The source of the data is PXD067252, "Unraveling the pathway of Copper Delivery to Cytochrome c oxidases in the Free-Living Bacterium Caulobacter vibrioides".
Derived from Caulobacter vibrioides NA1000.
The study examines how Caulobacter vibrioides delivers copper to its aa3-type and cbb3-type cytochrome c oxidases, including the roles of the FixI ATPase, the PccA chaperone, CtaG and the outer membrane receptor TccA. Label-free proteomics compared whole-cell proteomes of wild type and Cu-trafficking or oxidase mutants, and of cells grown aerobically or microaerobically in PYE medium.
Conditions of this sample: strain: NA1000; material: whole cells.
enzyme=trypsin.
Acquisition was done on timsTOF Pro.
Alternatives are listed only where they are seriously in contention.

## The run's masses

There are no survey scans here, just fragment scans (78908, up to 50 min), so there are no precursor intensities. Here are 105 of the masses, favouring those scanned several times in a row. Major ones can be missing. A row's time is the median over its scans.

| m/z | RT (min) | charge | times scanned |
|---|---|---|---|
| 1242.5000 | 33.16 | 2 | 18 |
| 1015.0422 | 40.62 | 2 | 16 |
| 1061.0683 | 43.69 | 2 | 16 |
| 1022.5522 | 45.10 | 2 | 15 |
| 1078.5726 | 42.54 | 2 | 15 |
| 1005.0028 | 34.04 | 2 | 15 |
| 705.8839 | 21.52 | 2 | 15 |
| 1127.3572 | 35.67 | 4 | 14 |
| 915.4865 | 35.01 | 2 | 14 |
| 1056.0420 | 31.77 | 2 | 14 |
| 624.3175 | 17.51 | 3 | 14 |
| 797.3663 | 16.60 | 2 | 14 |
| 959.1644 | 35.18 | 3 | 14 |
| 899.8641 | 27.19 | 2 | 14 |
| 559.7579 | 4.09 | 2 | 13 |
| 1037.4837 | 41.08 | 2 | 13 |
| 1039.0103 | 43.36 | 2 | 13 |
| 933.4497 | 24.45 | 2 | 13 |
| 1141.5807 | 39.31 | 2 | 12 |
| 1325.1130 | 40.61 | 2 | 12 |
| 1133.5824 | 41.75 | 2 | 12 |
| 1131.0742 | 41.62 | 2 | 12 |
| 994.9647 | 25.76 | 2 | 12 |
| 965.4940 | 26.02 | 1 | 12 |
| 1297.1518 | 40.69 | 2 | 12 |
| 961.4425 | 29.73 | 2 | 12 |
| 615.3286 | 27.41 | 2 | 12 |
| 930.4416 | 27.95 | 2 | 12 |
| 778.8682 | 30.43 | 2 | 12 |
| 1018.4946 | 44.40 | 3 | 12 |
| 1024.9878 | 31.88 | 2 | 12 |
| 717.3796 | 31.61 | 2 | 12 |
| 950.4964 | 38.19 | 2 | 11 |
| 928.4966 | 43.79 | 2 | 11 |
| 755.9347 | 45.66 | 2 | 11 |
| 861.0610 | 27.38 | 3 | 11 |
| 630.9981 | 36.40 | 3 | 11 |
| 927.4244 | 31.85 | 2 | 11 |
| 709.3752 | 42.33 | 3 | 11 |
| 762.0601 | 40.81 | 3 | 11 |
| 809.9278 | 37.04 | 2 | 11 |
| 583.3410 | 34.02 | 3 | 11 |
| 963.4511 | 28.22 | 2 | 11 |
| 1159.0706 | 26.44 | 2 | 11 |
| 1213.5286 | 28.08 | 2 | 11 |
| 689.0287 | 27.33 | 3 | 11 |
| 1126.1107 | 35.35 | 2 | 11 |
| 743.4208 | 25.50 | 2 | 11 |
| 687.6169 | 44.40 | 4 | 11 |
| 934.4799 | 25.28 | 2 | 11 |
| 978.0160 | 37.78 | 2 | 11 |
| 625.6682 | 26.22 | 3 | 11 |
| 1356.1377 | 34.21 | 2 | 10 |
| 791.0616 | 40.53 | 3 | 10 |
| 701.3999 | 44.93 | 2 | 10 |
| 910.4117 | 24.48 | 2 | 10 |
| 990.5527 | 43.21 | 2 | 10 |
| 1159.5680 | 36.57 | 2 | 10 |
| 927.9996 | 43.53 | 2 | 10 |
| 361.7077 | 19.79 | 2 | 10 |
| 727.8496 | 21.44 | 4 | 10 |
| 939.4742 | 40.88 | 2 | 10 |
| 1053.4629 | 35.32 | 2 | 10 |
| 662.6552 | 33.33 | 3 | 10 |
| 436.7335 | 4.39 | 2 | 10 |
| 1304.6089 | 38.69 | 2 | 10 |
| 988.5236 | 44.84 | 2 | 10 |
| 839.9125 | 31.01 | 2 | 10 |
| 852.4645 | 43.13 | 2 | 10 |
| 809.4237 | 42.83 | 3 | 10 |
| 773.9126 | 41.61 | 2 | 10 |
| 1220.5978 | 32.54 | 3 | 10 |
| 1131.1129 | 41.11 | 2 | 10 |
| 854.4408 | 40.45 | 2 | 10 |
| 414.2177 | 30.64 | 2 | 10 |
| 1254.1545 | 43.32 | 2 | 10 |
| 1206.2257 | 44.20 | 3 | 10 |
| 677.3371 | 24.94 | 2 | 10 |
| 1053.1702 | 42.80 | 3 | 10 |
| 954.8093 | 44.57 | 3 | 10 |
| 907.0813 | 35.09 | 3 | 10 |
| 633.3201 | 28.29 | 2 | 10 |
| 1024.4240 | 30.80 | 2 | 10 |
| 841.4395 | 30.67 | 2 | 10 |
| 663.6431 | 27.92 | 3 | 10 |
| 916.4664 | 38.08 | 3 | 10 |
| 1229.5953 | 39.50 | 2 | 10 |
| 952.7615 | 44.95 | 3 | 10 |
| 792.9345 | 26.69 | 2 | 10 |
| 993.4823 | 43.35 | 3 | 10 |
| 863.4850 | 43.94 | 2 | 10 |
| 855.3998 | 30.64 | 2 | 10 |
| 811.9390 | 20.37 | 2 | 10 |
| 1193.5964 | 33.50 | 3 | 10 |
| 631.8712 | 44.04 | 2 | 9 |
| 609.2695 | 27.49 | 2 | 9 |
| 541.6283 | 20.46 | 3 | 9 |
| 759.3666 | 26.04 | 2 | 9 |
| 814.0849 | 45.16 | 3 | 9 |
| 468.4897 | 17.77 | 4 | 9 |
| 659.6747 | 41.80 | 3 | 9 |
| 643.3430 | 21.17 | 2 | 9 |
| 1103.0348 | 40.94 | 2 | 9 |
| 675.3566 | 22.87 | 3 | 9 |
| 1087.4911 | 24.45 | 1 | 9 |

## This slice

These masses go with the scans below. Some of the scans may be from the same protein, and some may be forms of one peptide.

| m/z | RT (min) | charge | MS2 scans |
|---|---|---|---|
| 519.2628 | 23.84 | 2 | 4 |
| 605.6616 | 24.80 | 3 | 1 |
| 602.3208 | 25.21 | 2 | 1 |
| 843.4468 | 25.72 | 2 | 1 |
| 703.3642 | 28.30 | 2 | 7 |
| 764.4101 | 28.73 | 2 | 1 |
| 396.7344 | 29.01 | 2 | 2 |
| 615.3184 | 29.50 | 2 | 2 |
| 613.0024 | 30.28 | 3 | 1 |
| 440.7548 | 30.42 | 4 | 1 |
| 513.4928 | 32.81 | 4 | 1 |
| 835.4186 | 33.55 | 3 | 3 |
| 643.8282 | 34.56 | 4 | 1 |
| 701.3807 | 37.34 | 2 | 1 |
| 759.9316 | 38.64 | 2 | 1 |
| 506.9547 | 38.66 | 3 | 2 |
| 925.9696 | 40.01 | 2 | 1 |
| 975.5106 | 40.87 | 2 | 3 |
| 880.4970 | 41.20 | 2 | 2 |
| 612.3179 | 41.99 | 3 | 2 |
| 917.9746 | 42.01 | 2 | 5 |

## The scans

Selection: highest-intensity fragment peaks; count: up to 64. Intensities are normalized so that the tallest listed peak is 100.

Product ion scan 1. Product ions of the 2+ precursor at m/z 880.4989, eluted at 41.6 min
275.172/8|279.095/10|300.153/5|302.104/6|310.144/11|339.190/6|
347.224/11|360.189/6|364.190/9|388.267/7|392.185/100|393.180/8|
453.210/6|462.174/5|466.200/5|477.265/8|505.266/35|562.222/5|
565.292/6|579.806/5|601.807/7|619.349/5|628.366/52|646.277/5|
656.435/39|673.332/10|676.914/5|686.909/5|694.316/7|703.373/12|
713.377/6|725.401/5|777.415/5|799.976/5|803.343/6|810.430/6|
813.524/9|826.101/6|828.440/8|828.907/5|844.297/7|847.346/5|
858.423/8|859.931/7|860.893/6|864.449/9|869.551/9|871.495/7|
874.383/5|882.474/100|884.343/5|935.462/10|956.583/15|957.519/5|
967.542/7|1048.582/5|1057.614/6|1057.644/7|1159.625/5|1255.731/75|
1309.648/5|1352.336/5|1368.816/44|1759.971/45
Fragment ions: 347.22 [y3 +VTK]; 656.44 [y6 +PLV]; 869.55 [y9 +GGV]; 956.58 [y10 +S]; 1057.61 [y11 +T]; 1255.73 [y13 +PT]; 628.37 [y13^2+]; 1368.82 [y14 +L]; 279.10 [b2 +YD]; 392.19 [b3 +I]; 505.27 [b4 +L]; 703.37 [b6 +PT]; 619.35 [y13-H2O^2+]; 364.19 [a3]; 871.50 [precursor-H2O^2+]
Interpretation: YDILPTTSGGVPLVVTK
Certainty: 99%
From: Conserved hypothetical membrane protein (CCNA_02921, A0A0H3CBS8)

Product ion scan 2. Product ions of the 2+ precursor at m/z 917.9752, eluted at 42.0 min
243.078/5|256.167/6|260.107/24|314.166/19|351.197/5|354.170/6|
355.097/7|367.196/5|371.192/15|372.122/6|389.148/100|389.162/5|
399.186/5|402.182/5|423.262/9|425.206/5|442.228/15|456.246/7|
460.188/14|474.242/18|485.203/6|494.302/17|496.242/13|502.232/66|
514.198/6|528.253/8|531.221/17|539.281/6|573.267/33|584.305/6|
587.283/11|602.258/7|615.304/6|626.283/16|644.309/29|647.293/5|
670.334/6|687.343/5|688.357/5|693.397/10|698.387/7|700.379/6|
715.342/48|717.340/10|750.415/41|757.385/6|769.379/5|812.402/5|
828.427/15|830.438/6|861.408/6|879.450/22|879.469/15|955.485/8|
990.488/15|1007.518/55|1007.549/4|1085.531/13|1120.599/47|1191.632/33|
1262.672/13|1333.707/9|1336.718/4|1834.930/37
Fragment ions: 423.26 [y3 +YLK]; 494.30 [y4 +A]; 693.40 [y6 +AQ]; 750.42 [y7 +G]; 879.45 [y8 +E]; 1007.52 [y9 +Q]; 1120.60 [y10 +I]; 1191.63 [y11 +A]; 1262.67 [y12 +A]; 1333.71 [y13 +A]; 260.11 [b2 +MQ]; 389.15 [b3 +E]; 502.23 [b4 +I]; 573.27 [b5 +A]; 644.31 [b6 +A]; 715.34 [b7 +A]; 828.43 [b8 +I]; 1085.53 [b10 +QE]; 990.49 [y9-NH3]; 243.08 [b2-NH3]; 372.12 [b3-NH3]; 485.20 [b4-NH3]; 1834.93 [precursor]; 256.17 [internal IAA]; 371.19 [internal QEI]; 442.23 [internal QEIA]
Interpretation: MQEIAAAIQEGAQAYLK
Certainty: 99%
From: K(+)-insensitive pyrophosphate-energized proton pump (hppA, Q9A8J0)

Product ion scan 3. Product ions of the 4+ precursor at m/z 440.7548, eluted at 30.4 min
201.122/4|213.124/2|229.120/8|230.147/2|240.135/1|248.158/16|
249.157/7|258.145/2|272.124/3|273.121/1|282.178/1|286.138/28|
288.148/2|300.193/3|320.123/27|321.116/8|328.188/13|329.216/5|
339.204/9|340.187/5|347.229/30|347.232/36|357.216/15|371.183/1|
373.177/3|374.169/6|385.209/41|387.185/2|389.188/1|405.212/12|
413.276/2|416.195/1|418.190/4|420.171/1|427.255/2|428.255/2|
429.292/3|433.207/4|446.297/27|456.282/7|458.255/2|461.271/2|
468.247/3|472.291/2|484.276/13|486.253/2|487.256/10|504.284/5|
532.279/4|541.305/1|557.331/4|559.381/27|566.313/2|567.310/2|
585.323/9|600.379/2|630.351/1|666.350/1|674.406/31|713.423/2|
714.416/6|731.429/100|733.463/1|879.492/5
Fragment ions: 248.16 [y2 +TK]; 347.23 [y3 +V]; 446.30 [y4 +V]; 559.38 [y5 +L]; 230.15 [y2-H2O]; 329.22 [y3-H2O]; 374.17 [b3-H2O]; 487.26 [b4-H2O]; 300.19 [internal VVT]; 387.19 [internal PTTS]; 413.28 [internal LVVT]
Interpretation: YDILPTTSGGVPLVVTK
Certainty: 90%
From: Conserved hypothetical membrane protein (CCNA_02921, A0A0H3CBS8)

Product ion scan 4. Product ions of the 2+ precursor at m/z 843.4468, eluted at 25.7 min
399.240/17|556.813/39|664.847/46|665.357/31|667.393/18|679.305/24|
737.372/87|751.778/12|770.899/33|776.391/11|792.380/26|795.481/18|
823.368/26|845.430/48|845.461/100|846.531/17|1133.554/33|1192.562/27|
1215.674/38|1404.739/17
Fragment ions: 667.39 [y6]; 795.48 [y7 +K]; 1215.67 [y11]; 737.37 [y13^2+ +EE]; 776.39 [b7]; 1133.55 [b10 +DKN]; 399.24 [internal KNGV]
Interpretation: VIEEGFTDKNGVLHK
Certainty: 90%
From: K(+)-insensitive pyrophosphate-energized proton pump (hppA, Q9A8J0)

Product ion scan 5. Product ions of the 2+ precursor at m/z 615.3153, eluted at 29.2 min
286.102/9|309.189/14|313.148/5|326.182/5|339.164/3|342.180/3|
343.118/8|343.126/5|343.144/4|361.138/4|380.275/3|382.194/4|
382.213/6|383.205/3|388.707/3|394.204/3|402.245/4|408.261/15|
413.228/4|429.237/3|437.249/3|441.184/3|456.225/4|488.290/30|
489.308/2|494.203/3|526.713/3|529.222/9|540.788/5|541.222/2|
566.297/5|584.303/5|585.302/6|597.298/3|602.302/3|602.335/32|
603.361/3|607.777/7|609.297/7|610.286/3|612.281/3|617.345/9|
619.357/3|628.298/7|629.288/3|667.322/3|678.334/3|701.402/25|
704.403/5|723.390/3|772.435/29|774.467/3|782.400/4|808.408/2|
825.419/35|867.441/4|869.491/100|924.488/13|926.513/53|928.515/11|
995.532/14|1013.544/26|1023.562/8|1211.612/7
Fragment ions: 488.29 [y4]; 602.34 [y5 +N]; 701.40 [y6 +V]; 772.44 [y7 +A]; 869.49 [y8 +P]; 926.51 [y9 +G]; 1013.54 [y10 +S]; 361.14 [b4]; 529.22 [b6 +PA]; 628.30 [b7 +V]; 585.30 [y5-NH3]; 995.53 [y10-H2O]; 286.10 [b3-H2O]; 343.13 [b4-H2O]; 610.29 [b7-H2O]; 313.15 [internal SGPA]; 343.14 [internal NPM]; 456.23 [internal NPMI]
Interpretation: DTSGPAVNPMIK
Certainty: 99%
From: K(+)-insensitive pyrophosphate-energized proton pump (hppA, Q9A8J0)

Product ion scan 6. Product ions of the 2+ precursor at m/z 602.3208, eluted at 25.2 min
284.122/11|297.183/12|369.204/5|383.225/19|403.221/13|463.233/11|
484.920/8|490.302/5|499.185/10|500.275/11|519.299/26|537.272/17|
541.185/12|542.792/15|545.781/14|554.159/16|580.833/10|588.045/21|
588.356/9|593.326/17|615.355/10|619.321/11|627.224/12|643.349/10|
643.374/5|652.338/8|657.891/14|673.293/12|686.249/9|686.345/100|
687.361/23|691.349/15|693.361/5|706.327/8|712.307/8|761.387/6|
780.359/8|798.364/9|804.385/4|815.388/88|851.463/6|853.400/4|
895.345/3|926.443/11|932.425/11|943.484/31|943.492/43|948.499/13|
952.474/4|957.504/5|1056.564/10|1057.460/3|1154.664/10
Fragment ions: 686.35 [y6]; 815.39 [y7 +E]; 943.48 [y8 +K]; 545.78 [y9^2+ +F]; 615.36 [b5]; 798.36 [y7-NH3]; 537.27 [y9-NH3^2+]; 284.12 [internal PAD]
Interpretation: IFKEPADLDR
Certainty: 99%
From: Haloacid dehalogenase superfamily, subfamily IA (CCNA_03429, A0A0H3CEW8)

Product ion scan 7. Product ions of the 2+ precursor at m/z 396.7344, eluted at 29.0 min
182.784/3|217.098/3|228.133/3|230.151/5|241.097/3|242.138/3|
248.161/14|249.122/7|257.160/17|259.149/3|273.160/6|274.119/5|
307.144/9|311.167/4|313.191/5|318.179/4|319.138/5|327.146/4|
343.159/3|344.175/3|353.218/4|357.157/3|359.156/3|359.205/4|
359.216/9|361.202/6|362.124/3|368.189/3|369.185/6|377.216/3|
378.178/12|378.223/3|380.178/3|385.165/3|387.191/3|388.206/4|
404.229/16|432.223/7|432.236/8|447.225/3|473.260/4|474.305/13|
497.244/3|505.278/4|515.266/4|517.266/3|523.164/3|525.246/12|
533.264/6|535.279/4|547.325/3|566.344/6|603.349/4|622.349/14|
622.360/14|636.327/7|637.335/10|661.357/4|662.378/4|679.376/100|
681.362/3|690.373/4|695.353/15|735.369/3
Fragment ions: 248.16 [y2 +TK]; 622.36 [y6]; 679.38 [y7 +G]; 228.13 [b3 +LGG]; 230.15 [y2-H2O]; 377.22 [y3-H2O]; 547.33 [y5-H2O]; 661.36 [y7-H2O]; 318.18 [internal GIF]
Interpretation: LGGGIFTK
Certainty: 99%
From: K(+)-insensitive pyrophosphate-energized proton pump (hppA, Q9A8J0)

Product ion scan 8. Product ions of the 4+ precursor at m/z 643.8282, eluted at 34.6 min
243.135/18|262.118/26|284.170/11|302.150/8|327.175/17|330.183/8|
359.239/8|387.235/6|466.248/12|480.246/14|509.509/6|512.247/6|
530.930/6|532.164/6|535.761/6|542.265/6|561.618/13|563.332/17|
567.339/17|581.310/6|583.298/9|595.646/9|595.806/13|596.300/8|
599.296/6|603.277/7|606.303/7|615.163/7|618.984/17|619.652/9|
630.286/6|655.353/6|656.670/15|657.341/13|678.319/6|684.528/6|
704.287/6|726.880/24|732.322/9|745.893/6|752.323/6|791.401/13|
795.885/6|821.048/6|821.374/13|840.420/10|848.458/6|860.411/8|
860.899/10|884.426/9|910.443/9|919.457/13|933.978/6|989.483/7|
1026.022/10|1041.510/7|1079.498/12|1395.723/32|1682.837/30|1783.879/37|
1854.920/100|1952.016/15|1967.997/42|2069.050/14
Fragment ions: 359.24 [y3 +AIR]; 567.34 [y5 +HA]; 284.17 [y5^2+]; 581.31 [y10^2+]; 1395.72 [y12 +PH]; 726.88 [y13^2+ +G]; 791.40 [y14^2+ +E]; 1682.84 [y15 +T]; 561.62 [y15^3+]; 1783.88 [y16 +T]; 1854.92 [y17 +A]; 618.98 [y17^3+]; 1968.00 [y18 +L]; 656.67 [y18^3+]; 2069.05 [y19 +T]; 262.12 [b2 +FN]; 919.46 [y17-NH3^2+]; 1026.02 [y19-H2O^2+]; 243.14 [internal IE]
Interpretation: FNIETLATTEGPHESLQHHAAIR
Certainty: 99%
From: Uronate isomerase (uxaC, B8H5V4)

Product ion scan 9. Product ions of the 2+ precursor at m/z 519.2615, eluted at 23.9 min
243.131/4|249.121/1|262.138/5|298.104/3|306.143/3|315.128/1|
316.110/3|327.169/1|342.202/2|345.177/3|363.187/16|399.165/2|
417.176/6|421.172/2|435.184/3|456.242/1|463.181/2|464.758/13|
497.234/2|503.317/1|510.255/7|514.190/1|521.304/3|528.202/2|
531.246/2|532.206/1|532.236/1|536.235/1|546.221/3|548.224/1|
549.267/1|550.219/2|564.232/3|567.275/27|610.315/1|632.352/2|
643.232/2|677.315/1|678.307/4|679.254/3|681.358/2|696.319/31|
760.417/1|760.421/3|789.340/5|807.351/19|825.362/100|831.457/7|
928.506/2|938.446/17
Fragment ions: 262.14 [y2 +DK]; 363.19 [y3 +T]; 510.26 [y4 +F]; 567.28 [y5 +G]; 696.32 [y6 +E]; 825.36 [y7 +E]; 938.45 [y8 +I]; 342.20 [b3 +VIE]; 345.18 [y3-H2O]; 549.27 [y5-H2O]; 678.31 [y6-H2O]; 807.35 [y7-H2O]; 249.12 [internal FT]; 306.14 [internal GFT]; 421.17 [internal GFTD]; 435.18 [internal EGFT]; 463.18 [internal EEGF]
Interpretation: VIEEGFTDK
Certainty: 99%
From: K(+)-insensitive pyrophosphate-energized proton pump (hppA, Q9A8J0)

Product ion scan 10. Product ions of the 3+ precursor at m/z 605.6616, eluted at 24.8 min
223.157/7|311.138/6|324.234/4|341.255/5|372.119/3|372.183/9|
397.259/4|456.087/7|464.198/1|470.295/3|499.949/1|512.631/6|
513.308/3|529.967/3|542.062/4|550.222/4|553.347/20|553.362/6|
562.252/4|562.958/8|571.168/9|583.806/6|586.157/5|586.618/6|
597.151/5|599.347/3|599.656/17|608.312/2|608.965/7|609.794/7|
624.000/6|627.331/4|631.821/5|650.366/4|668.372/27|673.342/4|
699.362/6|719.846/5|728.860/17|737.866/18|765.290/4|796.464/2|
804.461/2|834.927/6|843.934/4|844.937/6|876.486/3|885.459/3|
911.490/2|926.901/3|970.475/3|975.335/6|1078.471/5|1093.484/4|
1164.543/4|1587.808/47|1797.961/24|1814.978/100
Fragment ions: 397.26 [y3 +LHK]; 553.35 [y5 +GV]; 668.37 [y6 +N[Deamidated]]; 796.46 [y7 +K]; 911.49 [y8 +D]; 673.34 [y12^2+]; 737.87 [y13^2+ +E]; 1587.81 [y14 +I]; 843.93 [y15^2+ +V]; 562.96 [y15^3+]; 341.26 [b3 +KVI]; 470.30 [b4 +E]; 599.35 [b5 +E]; 631.82 [b11^2+]; 834.93 [b15^2+]; 728.86 [y13-H2O^2+]; 324.23 [b3-NH3]; 599.66 [precursor-H2O^3+]; 1814.98 [precursor]
Interpretation: KVIEEGFTDKN[Deamidated]GVLHK
Certainty: 99%
From: K(+)-insensitive pyrophosphate-energized proton pump (hppA, Q9A8J0)

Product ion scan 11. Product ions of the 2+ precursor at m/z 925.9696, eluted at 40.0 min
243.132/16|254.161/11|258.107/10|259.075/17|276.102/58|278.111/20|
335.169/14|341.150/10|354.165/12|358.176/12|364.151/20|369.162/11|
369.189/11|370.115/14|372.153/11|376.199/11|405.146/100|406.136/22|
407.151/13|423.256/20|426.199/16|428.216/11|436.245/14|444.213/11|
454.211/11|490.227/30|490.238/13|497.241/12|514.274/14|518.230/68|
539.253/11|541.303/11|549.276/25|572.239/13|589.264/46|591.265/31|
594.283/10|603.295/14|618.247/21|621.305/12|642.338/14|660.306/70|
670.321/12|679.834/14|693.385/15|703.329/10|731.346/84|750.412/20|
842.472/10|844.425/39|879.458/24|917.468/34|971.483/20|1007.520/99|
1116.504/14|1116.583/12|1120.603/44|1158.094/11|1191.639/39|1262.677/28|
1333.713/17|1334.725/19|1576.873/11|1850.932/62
Against scan 2, the neutral mass is about 15.99 Da heavier. Shared peaks include scan 2's y6, y7, y8, y9, y10, y11, y12 and y13. Moved by the same mass: scan 2's b2 to 276.10, b3 to 405.15, b4 to 518.23, b5 to 589.26, b6 to 660.31.
Fragment ions: 423.26 [y3 +YLK]; 693.39 [y6 +AQA]; 750.41 [y7 +G]; 879.46 [y8 +E]; 1007.52 [y9 +Q]; 1120.60 [y10 +I]; 1191.64 [y11 +A]; 1262.68 [y12 +A]; 1333.71 [y13 +A]; 276.10 [b2 +M[Oxidation]Q]; 405.15 [b3 +E]; 518.23 [b4 +I]; 589.26 [b5 +A]; 660.31 [b6 +A]; 731.35 [b7 +A]; 844.43 [b8 +I]; 259.08 [b2-NH3]; 572.24 [b5-NH3]; 917.47 [precursor-NH3^2+]; 1850.93 [precursor]; 243.13 [internal EI]; 258.11 [internal QE]; 428.22 [internal IQEG]; 1334.73 [y13 isotope]
Interpretation: M[Oxidation]QEIAAAIQEGAQAYLK
Certainty: 99%
From: K(+)-insensitive pyrophosphate-energized proton pump (hppA, Q9A8J0)

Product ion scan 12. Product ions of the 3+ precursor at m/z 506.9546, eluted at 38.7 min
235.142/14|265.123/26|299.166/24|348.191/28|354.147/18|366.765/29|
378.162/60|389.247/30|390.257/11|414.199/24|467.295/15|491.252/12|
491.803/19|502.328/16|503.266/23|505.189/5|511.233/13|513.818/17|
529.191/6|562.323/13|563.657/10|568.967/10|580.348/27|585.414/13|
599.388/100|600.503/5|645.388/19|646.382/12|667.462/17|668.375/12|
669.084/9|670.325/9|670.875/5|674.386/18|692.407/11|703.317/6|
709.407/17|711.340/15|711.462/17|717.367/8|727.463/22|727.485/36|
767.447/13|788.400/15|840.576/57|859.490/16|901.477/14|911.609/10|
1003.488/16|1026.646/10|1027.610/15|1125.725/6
Fragment ions: 389.25 [y3 +LTR]; 502.33 [y4 +L]; 599.39 [y5 +P]; 727.49 [y6 +K]; 840.58 [y7 +L]; 911.61 [y8 +A]; 1026.65 [y9 +D]; 513.82 [y9^2+]; 709.41 [y12^2+ +EYV]
Interpretation: TEYVDALKPLLTR
Certainty: 99%
From: Uronate isomerase (uxaC, B8H5V4)

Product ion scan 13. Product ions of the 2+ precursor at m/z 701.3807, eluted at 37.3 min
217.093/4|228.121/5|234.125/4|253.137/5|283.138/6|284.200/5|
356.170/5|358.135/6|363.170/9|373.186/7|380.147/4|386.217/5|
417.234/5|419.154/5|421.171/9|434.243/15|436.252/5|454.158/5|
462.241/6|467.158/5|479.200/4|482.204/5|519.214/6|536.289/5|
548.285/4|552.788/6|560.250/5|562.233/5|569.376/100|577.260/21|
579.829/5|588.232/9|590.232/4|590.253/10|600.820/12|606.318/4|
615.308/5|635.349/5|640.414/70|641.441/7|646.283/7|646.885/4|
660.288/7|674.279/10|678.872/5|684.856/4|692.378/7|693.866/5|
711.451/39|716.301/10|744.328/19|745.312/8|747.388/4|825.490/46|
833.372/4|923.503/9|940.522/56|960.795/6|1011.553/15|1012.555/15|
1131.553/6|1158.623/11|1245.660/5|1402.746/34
Fragment ions: 569.38 [y5]; 640.41 [y6 +A]; 711.45 [y7 +A]; 825.49 [y8 +N]; 940.52 [y9 +D]; 1011.55 [y10 +A]; 1158.62 [y11 +F]; 1245.66 [y12 +S]; 462.24 [b5]; 577.26 [b6 +D]; 833.37 [b9 +NAA]; 923.50 [y9-NH3]; 373.19 [b4-H2O]; 674.28 [b7-NH3]; 744.33 [b8-H2O]; 745.31 [b8-NH3]; 692.38 [precursor-H2O^2+]; 421.17 [internal SFAD]; 1012.56 [y10 isotope]
Interpretation: GVSFADNAAPLIAR
Certainty: 99%
From: Haloacid dehalogenase superfamily, subfamily IA (CCNA_03429, A0A0H3CEW8)

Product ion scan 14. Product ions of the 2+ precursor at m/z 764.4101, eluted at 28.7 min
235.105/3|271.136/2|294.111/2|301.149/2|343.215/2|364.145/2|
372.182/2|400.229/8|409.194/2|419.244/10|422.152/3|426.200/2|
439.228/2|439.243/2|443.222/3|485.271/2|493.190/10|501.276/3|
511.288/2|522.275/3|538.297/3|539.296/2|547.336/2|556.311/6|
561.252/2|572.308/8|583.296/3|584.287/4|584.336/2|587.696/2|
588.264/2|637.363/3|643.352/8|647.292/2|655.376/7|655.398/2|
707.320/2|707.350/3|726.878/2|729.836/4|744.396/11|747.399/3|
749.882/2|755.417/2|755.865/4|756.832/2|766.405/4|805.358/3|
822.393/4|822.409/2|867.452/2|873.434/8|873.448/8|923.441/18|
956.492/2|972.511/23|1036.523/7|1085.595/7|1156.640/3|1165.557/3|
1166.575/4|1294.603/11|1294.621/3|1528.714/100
Fragment ions: 343.22 [y3 +PAR]; 400.23 [y4 +G]; 501.28 [y5 +T]; 572.31 [y6 +A]; 643.35 [y7 +A]; 744.40 [y8 +T]; 873.45 [y9 +E]; 972.51 [y10 +V]; 1085.60 [y11 +L]; 1156.64 [y12 +A]; 372.18 [b4]; 443.22 [b5 +A]; 556.31 [b6 +L]; 655.38 [b7 +V]; 956.49 [b10 +ETA]; 426.20 [b5-NH3]; 538.30 [b6-H2O]; 637.36 [b7-H2O]; 766.41 [b8-H2O]; 867.45 [b9-H2O]; 755.42 [precursor-H2O^2+]; 301.15 [internal ATQ]; 539.30 [b6-H2O isotope]
Interpretation: AATQALVETAATGPAR
Certainty: 99%
From: Conserved hypothetical membrane protein (CCNA_02921, A0A0H3CBS8)

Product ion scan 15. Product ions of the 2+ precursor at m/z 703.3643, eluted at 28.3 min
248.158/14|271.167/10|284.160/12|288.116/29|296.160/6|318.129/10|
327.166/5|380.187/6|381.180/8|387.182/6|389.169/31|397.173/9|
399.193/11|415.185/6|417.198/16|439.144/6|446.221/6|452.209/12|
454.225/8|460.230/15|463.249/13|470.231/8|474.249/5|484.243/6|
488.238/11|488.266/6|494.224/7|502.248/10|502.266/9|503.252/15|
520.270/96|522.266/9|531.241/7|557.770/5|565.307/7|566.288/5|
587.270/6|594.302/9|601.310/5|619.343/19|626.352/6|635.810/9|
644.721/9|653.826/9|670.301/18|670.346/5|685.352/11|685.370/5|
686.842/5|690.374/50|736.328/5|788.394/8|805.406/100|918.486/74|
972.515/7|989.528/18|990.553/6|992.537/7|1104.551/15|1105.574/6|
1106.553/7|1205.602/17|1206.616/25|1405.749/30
Fragment ions: 248.16 [y2 +TK]; 463.25 [y4 +NT]; 520.27 [y5 +G]; 619.34 [y6 +V]; 690.37 [y7 +A]; 805.41 [y8 +D]; 918.49 [y9 +L]; 989.53 [y10 +A]; 1104.55 [y11 +D]; 1205.60 [y12 +T]; 653.83 [y13^2+ +T]; 417.20 [b4]; 488.24 [b5 +A]; 601.31 [b6 +L]; 446.22 [y4-NH3]; 502.27 [y5-H2O]; 503.25 [y5-NH3]; 788.39 [y8-NH3]; 972.52 [y10-NH3]; 594.30 [y12-H2O^2+]; 284.16 [b3-H2O]; 399.19 [b4-H2O]; 470.23 [b5-H2O]; 288.12 [internal TDA]; 318.13 [internal TTD]
Interpretation: VTTDALDAVGNTTK
Certainty: 99%
From: K(+)-insensitive pyrophosphate-energized proton pump (hppA, Q9A8J0)

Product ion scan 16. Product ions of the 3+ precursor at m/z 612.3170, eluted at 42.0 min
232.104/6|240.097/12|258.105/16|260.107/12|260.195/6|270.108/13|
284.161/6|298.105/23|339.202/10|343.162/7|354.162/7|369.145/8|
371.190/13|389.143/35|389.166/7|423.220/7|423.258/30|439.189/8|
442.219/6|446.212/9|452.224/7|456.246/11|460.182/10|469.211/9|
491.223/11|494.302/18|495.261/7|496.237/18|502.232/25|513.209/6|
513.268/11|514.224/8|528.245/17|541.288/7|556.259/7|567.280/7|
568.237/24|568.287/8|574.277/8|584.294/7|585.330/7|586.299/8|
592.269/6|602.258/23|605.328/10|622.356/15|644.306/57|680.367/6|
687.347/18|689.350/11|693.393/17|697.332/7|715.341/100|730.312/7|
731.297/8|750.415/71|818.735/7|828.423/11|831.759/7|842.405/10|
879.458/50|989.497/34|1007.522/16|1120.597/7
Same neutral mass as scan 2, in a different charge state and at about the same time. The peaks in common include scan 2's b8, y3, y4, y6, y7, y8, y9 and y10.
Fragment ions: 260.20 [y2 +LK]; 423.26 [y3 +Y]; 494.30 [y4 +A]; 622.36 [y5 +Q]; 693.39 [y6 +A]; 750.42 [y7 +G]; 879.46 [y8 +E]; 1007.52 [y9 +Q]; 1120.60 [y10 +I]; 260.11 [b2 +MQ]; 389.14 [b3 +E]; 502.23 [b4 +I]; 644.31 [b6 +AA]; 715.34 [b7 +A]; 828.42 [b8 +I]; 605.33 [y5-NH3]; 989.50 [y9-H2O]; 495.26 [y9-H2O^2+]; 697.33 [b7-H2O]; 687.35 [a7]; 371.19 [internal QEI]
Interpretation: MQEIAAAIQEGAQAYLK
Certainty: 99%
From: K(+)-insensitive pyrophosphate-energized proton pump (hppA, Q9A8J0)

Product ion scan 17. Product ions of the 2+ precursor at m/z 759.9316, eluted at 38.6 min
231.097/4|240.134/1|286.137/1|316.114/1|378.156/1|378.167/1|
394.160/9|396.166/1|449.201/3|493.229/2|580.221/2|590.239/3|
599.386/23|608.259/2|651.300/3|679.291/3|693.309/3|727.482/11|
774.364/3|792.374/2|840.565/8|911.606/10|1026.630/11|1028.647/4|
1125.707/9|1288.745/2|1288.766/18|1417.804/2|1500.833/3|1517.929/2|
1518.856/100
The same neutral mass as scan 12, in a different charge state and at about the same time. Recurring here: that scan's y5, y6, y7, y8 and y9.
Fragment ions: 599.39 [y5]; 727.48 [y6 +K]; 840.57 [y7 +L]; 911.61 [y8 +A]; 1026.63 [y9 +D]; 1125.71 [y10 +V]; 1288.77 [y11 +Y]; 1417.80 [y12 +E]; 231.10 [b2 +TE]; 394.16 [b3 +Y]; 493.23 [b4 +V]; 608.26 [b5 +D]; 679.29 [b6 +A]; 792.37 [b7 +L]; 590.24 [b5-H2O]; 774.36 [b7-H2O]; 651.30 [a6]; 1518.86 [precursor]; 286.14 [internal VDA]; 378.17 [internal YVD]; 449.20 [internal YVDA]
Interpretation: TEYVDALKPLLTR
Certainty: 99%
From: Uronate isomerase (uxaC, B8H5V4)

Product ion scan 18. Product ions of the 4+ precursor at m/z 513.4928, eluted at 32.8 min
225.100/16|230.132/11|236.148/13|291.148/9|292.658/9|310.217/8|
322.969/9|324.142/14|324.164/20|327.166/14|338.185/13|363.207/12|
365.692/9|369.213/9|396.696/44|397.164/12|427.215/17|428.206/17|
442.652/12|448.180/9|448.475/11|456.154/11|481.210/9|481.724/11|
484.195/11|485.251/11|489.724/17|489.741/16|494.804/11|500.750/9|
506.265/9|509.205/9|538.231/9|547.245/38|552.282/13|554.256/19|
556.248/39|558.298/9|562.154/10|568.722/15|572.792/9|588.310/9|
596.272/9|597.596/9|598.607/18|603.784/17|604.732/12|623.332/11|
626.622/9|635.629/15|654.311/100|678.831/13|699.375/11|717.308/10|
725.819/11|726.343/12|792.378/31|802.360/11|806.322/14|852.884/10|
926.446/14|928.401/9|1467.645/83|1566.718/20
Fragment ions: 556.25 [y4]; 792.38 [y6 +HV]; 396.70 [y6^2+]; 489.72 [y7^2+ +W]; 547.25 [y8^2+ +D]; 603.78 [y9^2+ +L]; 654.31 [y10^2+ +T]; 1467.65 [y11 +C[Carbamidomethyl]]; 1566.72 [y12 +V]; 597.60 [y14^3+ +SH]; 485.25 [b4]; 292.66 [b5^2+ +V]; 538.23 [y4-H2O]; 481.21 [y7-NH3^2+]; 725.82 [y11-NH3^2+]; 726.34 [b6-H2O]; 225.10 [internal SH]; 338.19 [internal LSH]; 397.16 [internal HVC[Carbamidomethyl]]; 484.20 [internal SHVC[Carbamidomethyl]]
Interpretation: FLSHVC[Carbamidomethyl]TLDWHVEHDR
Certainty: 99%
From: Haloacid dehalogenase superfamily, subfamily IA (CCNA_03429, A0A0H3CEW8)

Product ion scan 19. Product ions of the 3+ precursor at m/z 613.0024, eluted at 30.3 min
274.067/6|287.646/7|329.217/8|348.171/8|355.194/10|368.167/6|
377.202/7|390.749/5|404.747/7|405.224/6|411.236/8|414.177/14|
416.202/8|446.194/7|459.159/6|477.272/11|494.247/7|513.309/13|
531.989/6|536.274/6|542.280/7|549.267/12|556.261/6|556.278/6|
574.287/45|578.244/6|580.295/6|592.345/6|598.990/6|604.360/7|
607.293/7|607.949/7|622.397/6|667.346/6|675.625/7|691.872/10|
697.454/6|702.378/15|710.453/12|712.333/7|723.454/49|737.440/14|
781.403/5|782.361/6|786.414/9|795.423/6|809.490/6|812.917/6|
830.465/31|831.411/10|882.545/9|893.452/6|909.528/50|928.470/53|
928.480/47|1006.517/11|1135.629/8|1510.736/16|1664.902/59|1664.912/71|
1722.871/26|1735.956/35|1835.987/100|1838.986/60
Fragment ions: 574.29 [y5]; 287.65 [y5^2+]; 702.38 [y6 +K]; 831.41 [y7 +E]; 928.47 [y8 +P]; 1664.91 [y14]; 1735.96 [y15 +A]; 513.31 [b5]; 723.45 [b7 +PL]; 909.53 [b8 +W]; 1135.63 [b10 +PE]; 556.28 [y5-H2O]; 549.27 [y9-NH3^2+]; 592.35 [b6-H2O]; 667.35 [internal PEKPQS]
Interpretation: TAALRPLWPEKPQSDK
Certainty: 99%
From: Glycosyl hydrolase (CCNA_02102, A0A0H3C8Z0)
Further peaks fit a co-eluting peptide: IVIEHLDADPEKVTEK, charge 3, m/z 612.66; its peaks: 377.20 [y3]; 830.47 [y7]; 1006.52 [b9]; 1510.74 [y13]

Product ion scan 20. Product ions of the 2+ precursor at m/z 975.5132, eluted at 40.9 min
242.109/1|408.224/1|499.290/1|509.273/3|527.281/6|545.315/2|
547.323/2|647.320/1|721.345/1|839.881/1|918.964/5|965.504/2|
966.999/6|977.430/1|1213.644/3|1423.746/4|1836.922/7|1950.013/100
Fragment ions: 545.32 [y4]; 1836.92 [y17]; 918.96 [y17^2+]; 527.28 [b6]; 408.22 [b5-H2O]; 509.27 [b6-H2O]; 721.35 [b8-NH3]; 499.29 [a6]; 967.00 [precursor-NH3^2+]; 1950.01 [precursor]
Interpretation: LPGSATPNPEEQALWALR
Certainty: 60%
From: Glycosyl hydrolase (CCNA_02102, A0A0H3C8Z0), if the peptide is right

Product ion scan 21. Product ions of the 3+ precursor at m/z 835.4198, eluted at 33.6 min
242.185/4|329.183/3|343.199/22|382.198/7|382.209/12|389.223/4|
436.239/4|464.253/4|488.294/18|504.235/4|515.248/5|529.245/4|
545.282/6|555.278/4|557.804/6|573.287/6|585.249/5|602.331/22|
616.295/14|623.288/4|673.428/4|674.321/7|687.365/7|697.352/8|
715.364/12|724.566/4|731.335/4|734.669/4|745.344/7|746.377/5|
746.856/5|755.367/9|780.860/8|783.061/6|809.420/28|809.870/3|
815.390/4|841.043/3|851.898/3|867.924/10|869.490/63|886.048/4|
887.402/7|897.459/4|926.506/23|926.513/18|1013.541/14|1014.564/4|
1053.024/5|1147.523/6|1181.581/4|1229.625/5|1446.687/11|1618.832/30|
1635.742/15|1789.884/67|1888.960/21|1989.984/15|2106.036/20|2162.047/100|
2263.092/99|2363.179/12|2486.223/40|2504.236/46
Against scan 5, the neutral mass is about 1274.62 Da heavier. Recurring here: scan 5's y4, y5, y8, y9 and y10. Moved by the same mass: scan 5's b4 to 1635.74 (b17 here).
Fragment ions: 488.29 [y4]; 602.33 [y5 +N]; 869.49 [y8 +PAV]; 926.51 [y9 +G]; 1013.54 [y10 +S]; 557.80 [y11^2+ +T]; 1229.63 [y12 +D]; 809.42 [y15^2+ +PYK]; 1789.88 [y17 +GD]; 1888.96 [y18 +V]; 1989.98 [y19 +T]; 1053.02 [y20^2+ +D]; 2162.05 [y21 +G]; 2263.09 [y22 +T]; 1181.58 [y23^2+ +V]; 343.20 [b4]; 515.25 [b6 +GD]; 616.30 [b7 +T]; 715.36 [b8 +V]; 887.40 [b10 +GD]; 1147.52 [b12 +PY]; 1635.74 [b17]; 242.19 [y2-H2O]; 382.21 [b5-H2O]; 697.35 [b8-H2O]; 780.86 [b16-H2O^2+]; 809.87 [b17-NH3^2+]; 687.37 [a8]; 2504.24 [precursor]; 329.18 [internal AVTG]
Interpretation: AAVTGDTVGDPYKDTSGPAVNPMIK
Certainty: 99%
From: K(+)-insensitive pyrophosphate-energized proton pump (hppA, Q9A8J0)

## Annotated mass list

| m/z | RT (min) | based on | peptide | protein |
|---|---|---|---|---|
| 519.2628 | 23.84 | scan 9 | VIEEGFTDK | hppA |
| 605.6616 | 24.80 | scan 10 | KVIEEGFTDKN[Deamidated]GVLHK | hppA |
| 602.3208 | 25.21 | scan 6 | IFKEPADLDR | Haloacid dehalogenase superfamily, subfamily IA (A0A0H3CEW8) |
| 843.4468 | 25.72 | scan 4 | VIEEGFTDKNGVLHK | hppA |
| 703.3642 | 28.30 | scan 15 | VTTDALDAVGNTTK | hppA |
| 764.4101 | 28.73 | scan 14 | AATQALVETAATGPAR | Conserved hypothetical membrane protein (A0A0H3CBS8) |
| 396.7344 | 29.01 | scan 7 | LGGGIFTK | hppA |
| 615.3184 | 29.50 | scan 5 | DTSGPAVNPMIK | hppA |
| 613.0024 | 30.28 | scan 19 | TAALRPLWPEKPQSDK | Glycosyl hydrolase (A0A0H3C8Z0) |
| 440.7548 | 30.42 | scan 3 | YDILPTTSGGVPLVVTK | Conserved hypothetical membrane protein (A0A0H3CBS8) |
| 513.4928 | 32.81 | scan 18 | FLSHVC[Carbamidomethyl]TLDWHVEHDR | Haloacid dehalogenase superfamily, subfamily IA (A0A0H3CEW8) |
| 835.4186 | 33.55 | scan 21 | AAVTGDTVGDPYKDTSGPAVNPMIK | hppA |
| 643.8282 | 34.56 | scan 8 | FNIETLATTEGPHESLQHHAAIR | uxaC |
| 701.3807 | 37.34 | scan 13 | GVSFADNAAPLIAR | Haloacid dehalogenase superfamily, subfamily IA (A0A0H3CEW8) |
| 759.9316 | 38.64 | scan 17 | TEYVDALKPLLTR | uxaC |
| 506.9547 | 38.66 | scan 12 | TEYVDALKPLLTR | uxaC |
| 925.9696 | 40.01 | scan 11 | M[Oxidation]QEIAAAIQEGAQAYLK | hppA |
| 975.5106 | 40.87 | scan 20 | LPGSATPNPEEQALWALR (uncertain) | Glycosyl hydrolase (A0A0H3C8Z0), if the peptide is right |
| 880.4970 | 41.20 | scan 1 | YDILPTTSGGVPLVVTK | Conserved hypothetical membrane protein (A0A0H3CBS8) |
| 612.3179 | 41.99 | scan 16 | MQEIAAAIQEGAQAYLK | hppA |
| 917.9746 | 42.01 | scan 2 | MQEIAAAIQEGAQAYLK | hppA |

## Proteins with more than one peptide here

- Scans 1, 3 and 14: 2 peptides of Conserved hypothetical membrane protein (CCNA_02921, A0A0H3CBS8). These scans cover residues 370-386 and 526-541 of its 574 residues.
- Scans 2, 4, 5, 7, 9, 10, 11, 15, 16 and 21: 8 peptides of K(+)-insensitive pyrophosphate-energized proton pump (hppA, Q9A8J0). These scans cover residues 36-52, 180-187, 453-466, 648-663 and 671-695 of its 712 residues.
- Scans 6, 13 and 18: 3 peptides of Haloacid dehalogenase superfamily, subfamily IA (CCNA_03429, A0A0H3CEW8). These scans cover residues 29-68 of its 205 residues.
- Scans 8, 12 and 17: 2 peptides of Uronate isomerase (uxaC, B8H5V4). These scans cover residues 161-183 and 334-346 of its 487 residues.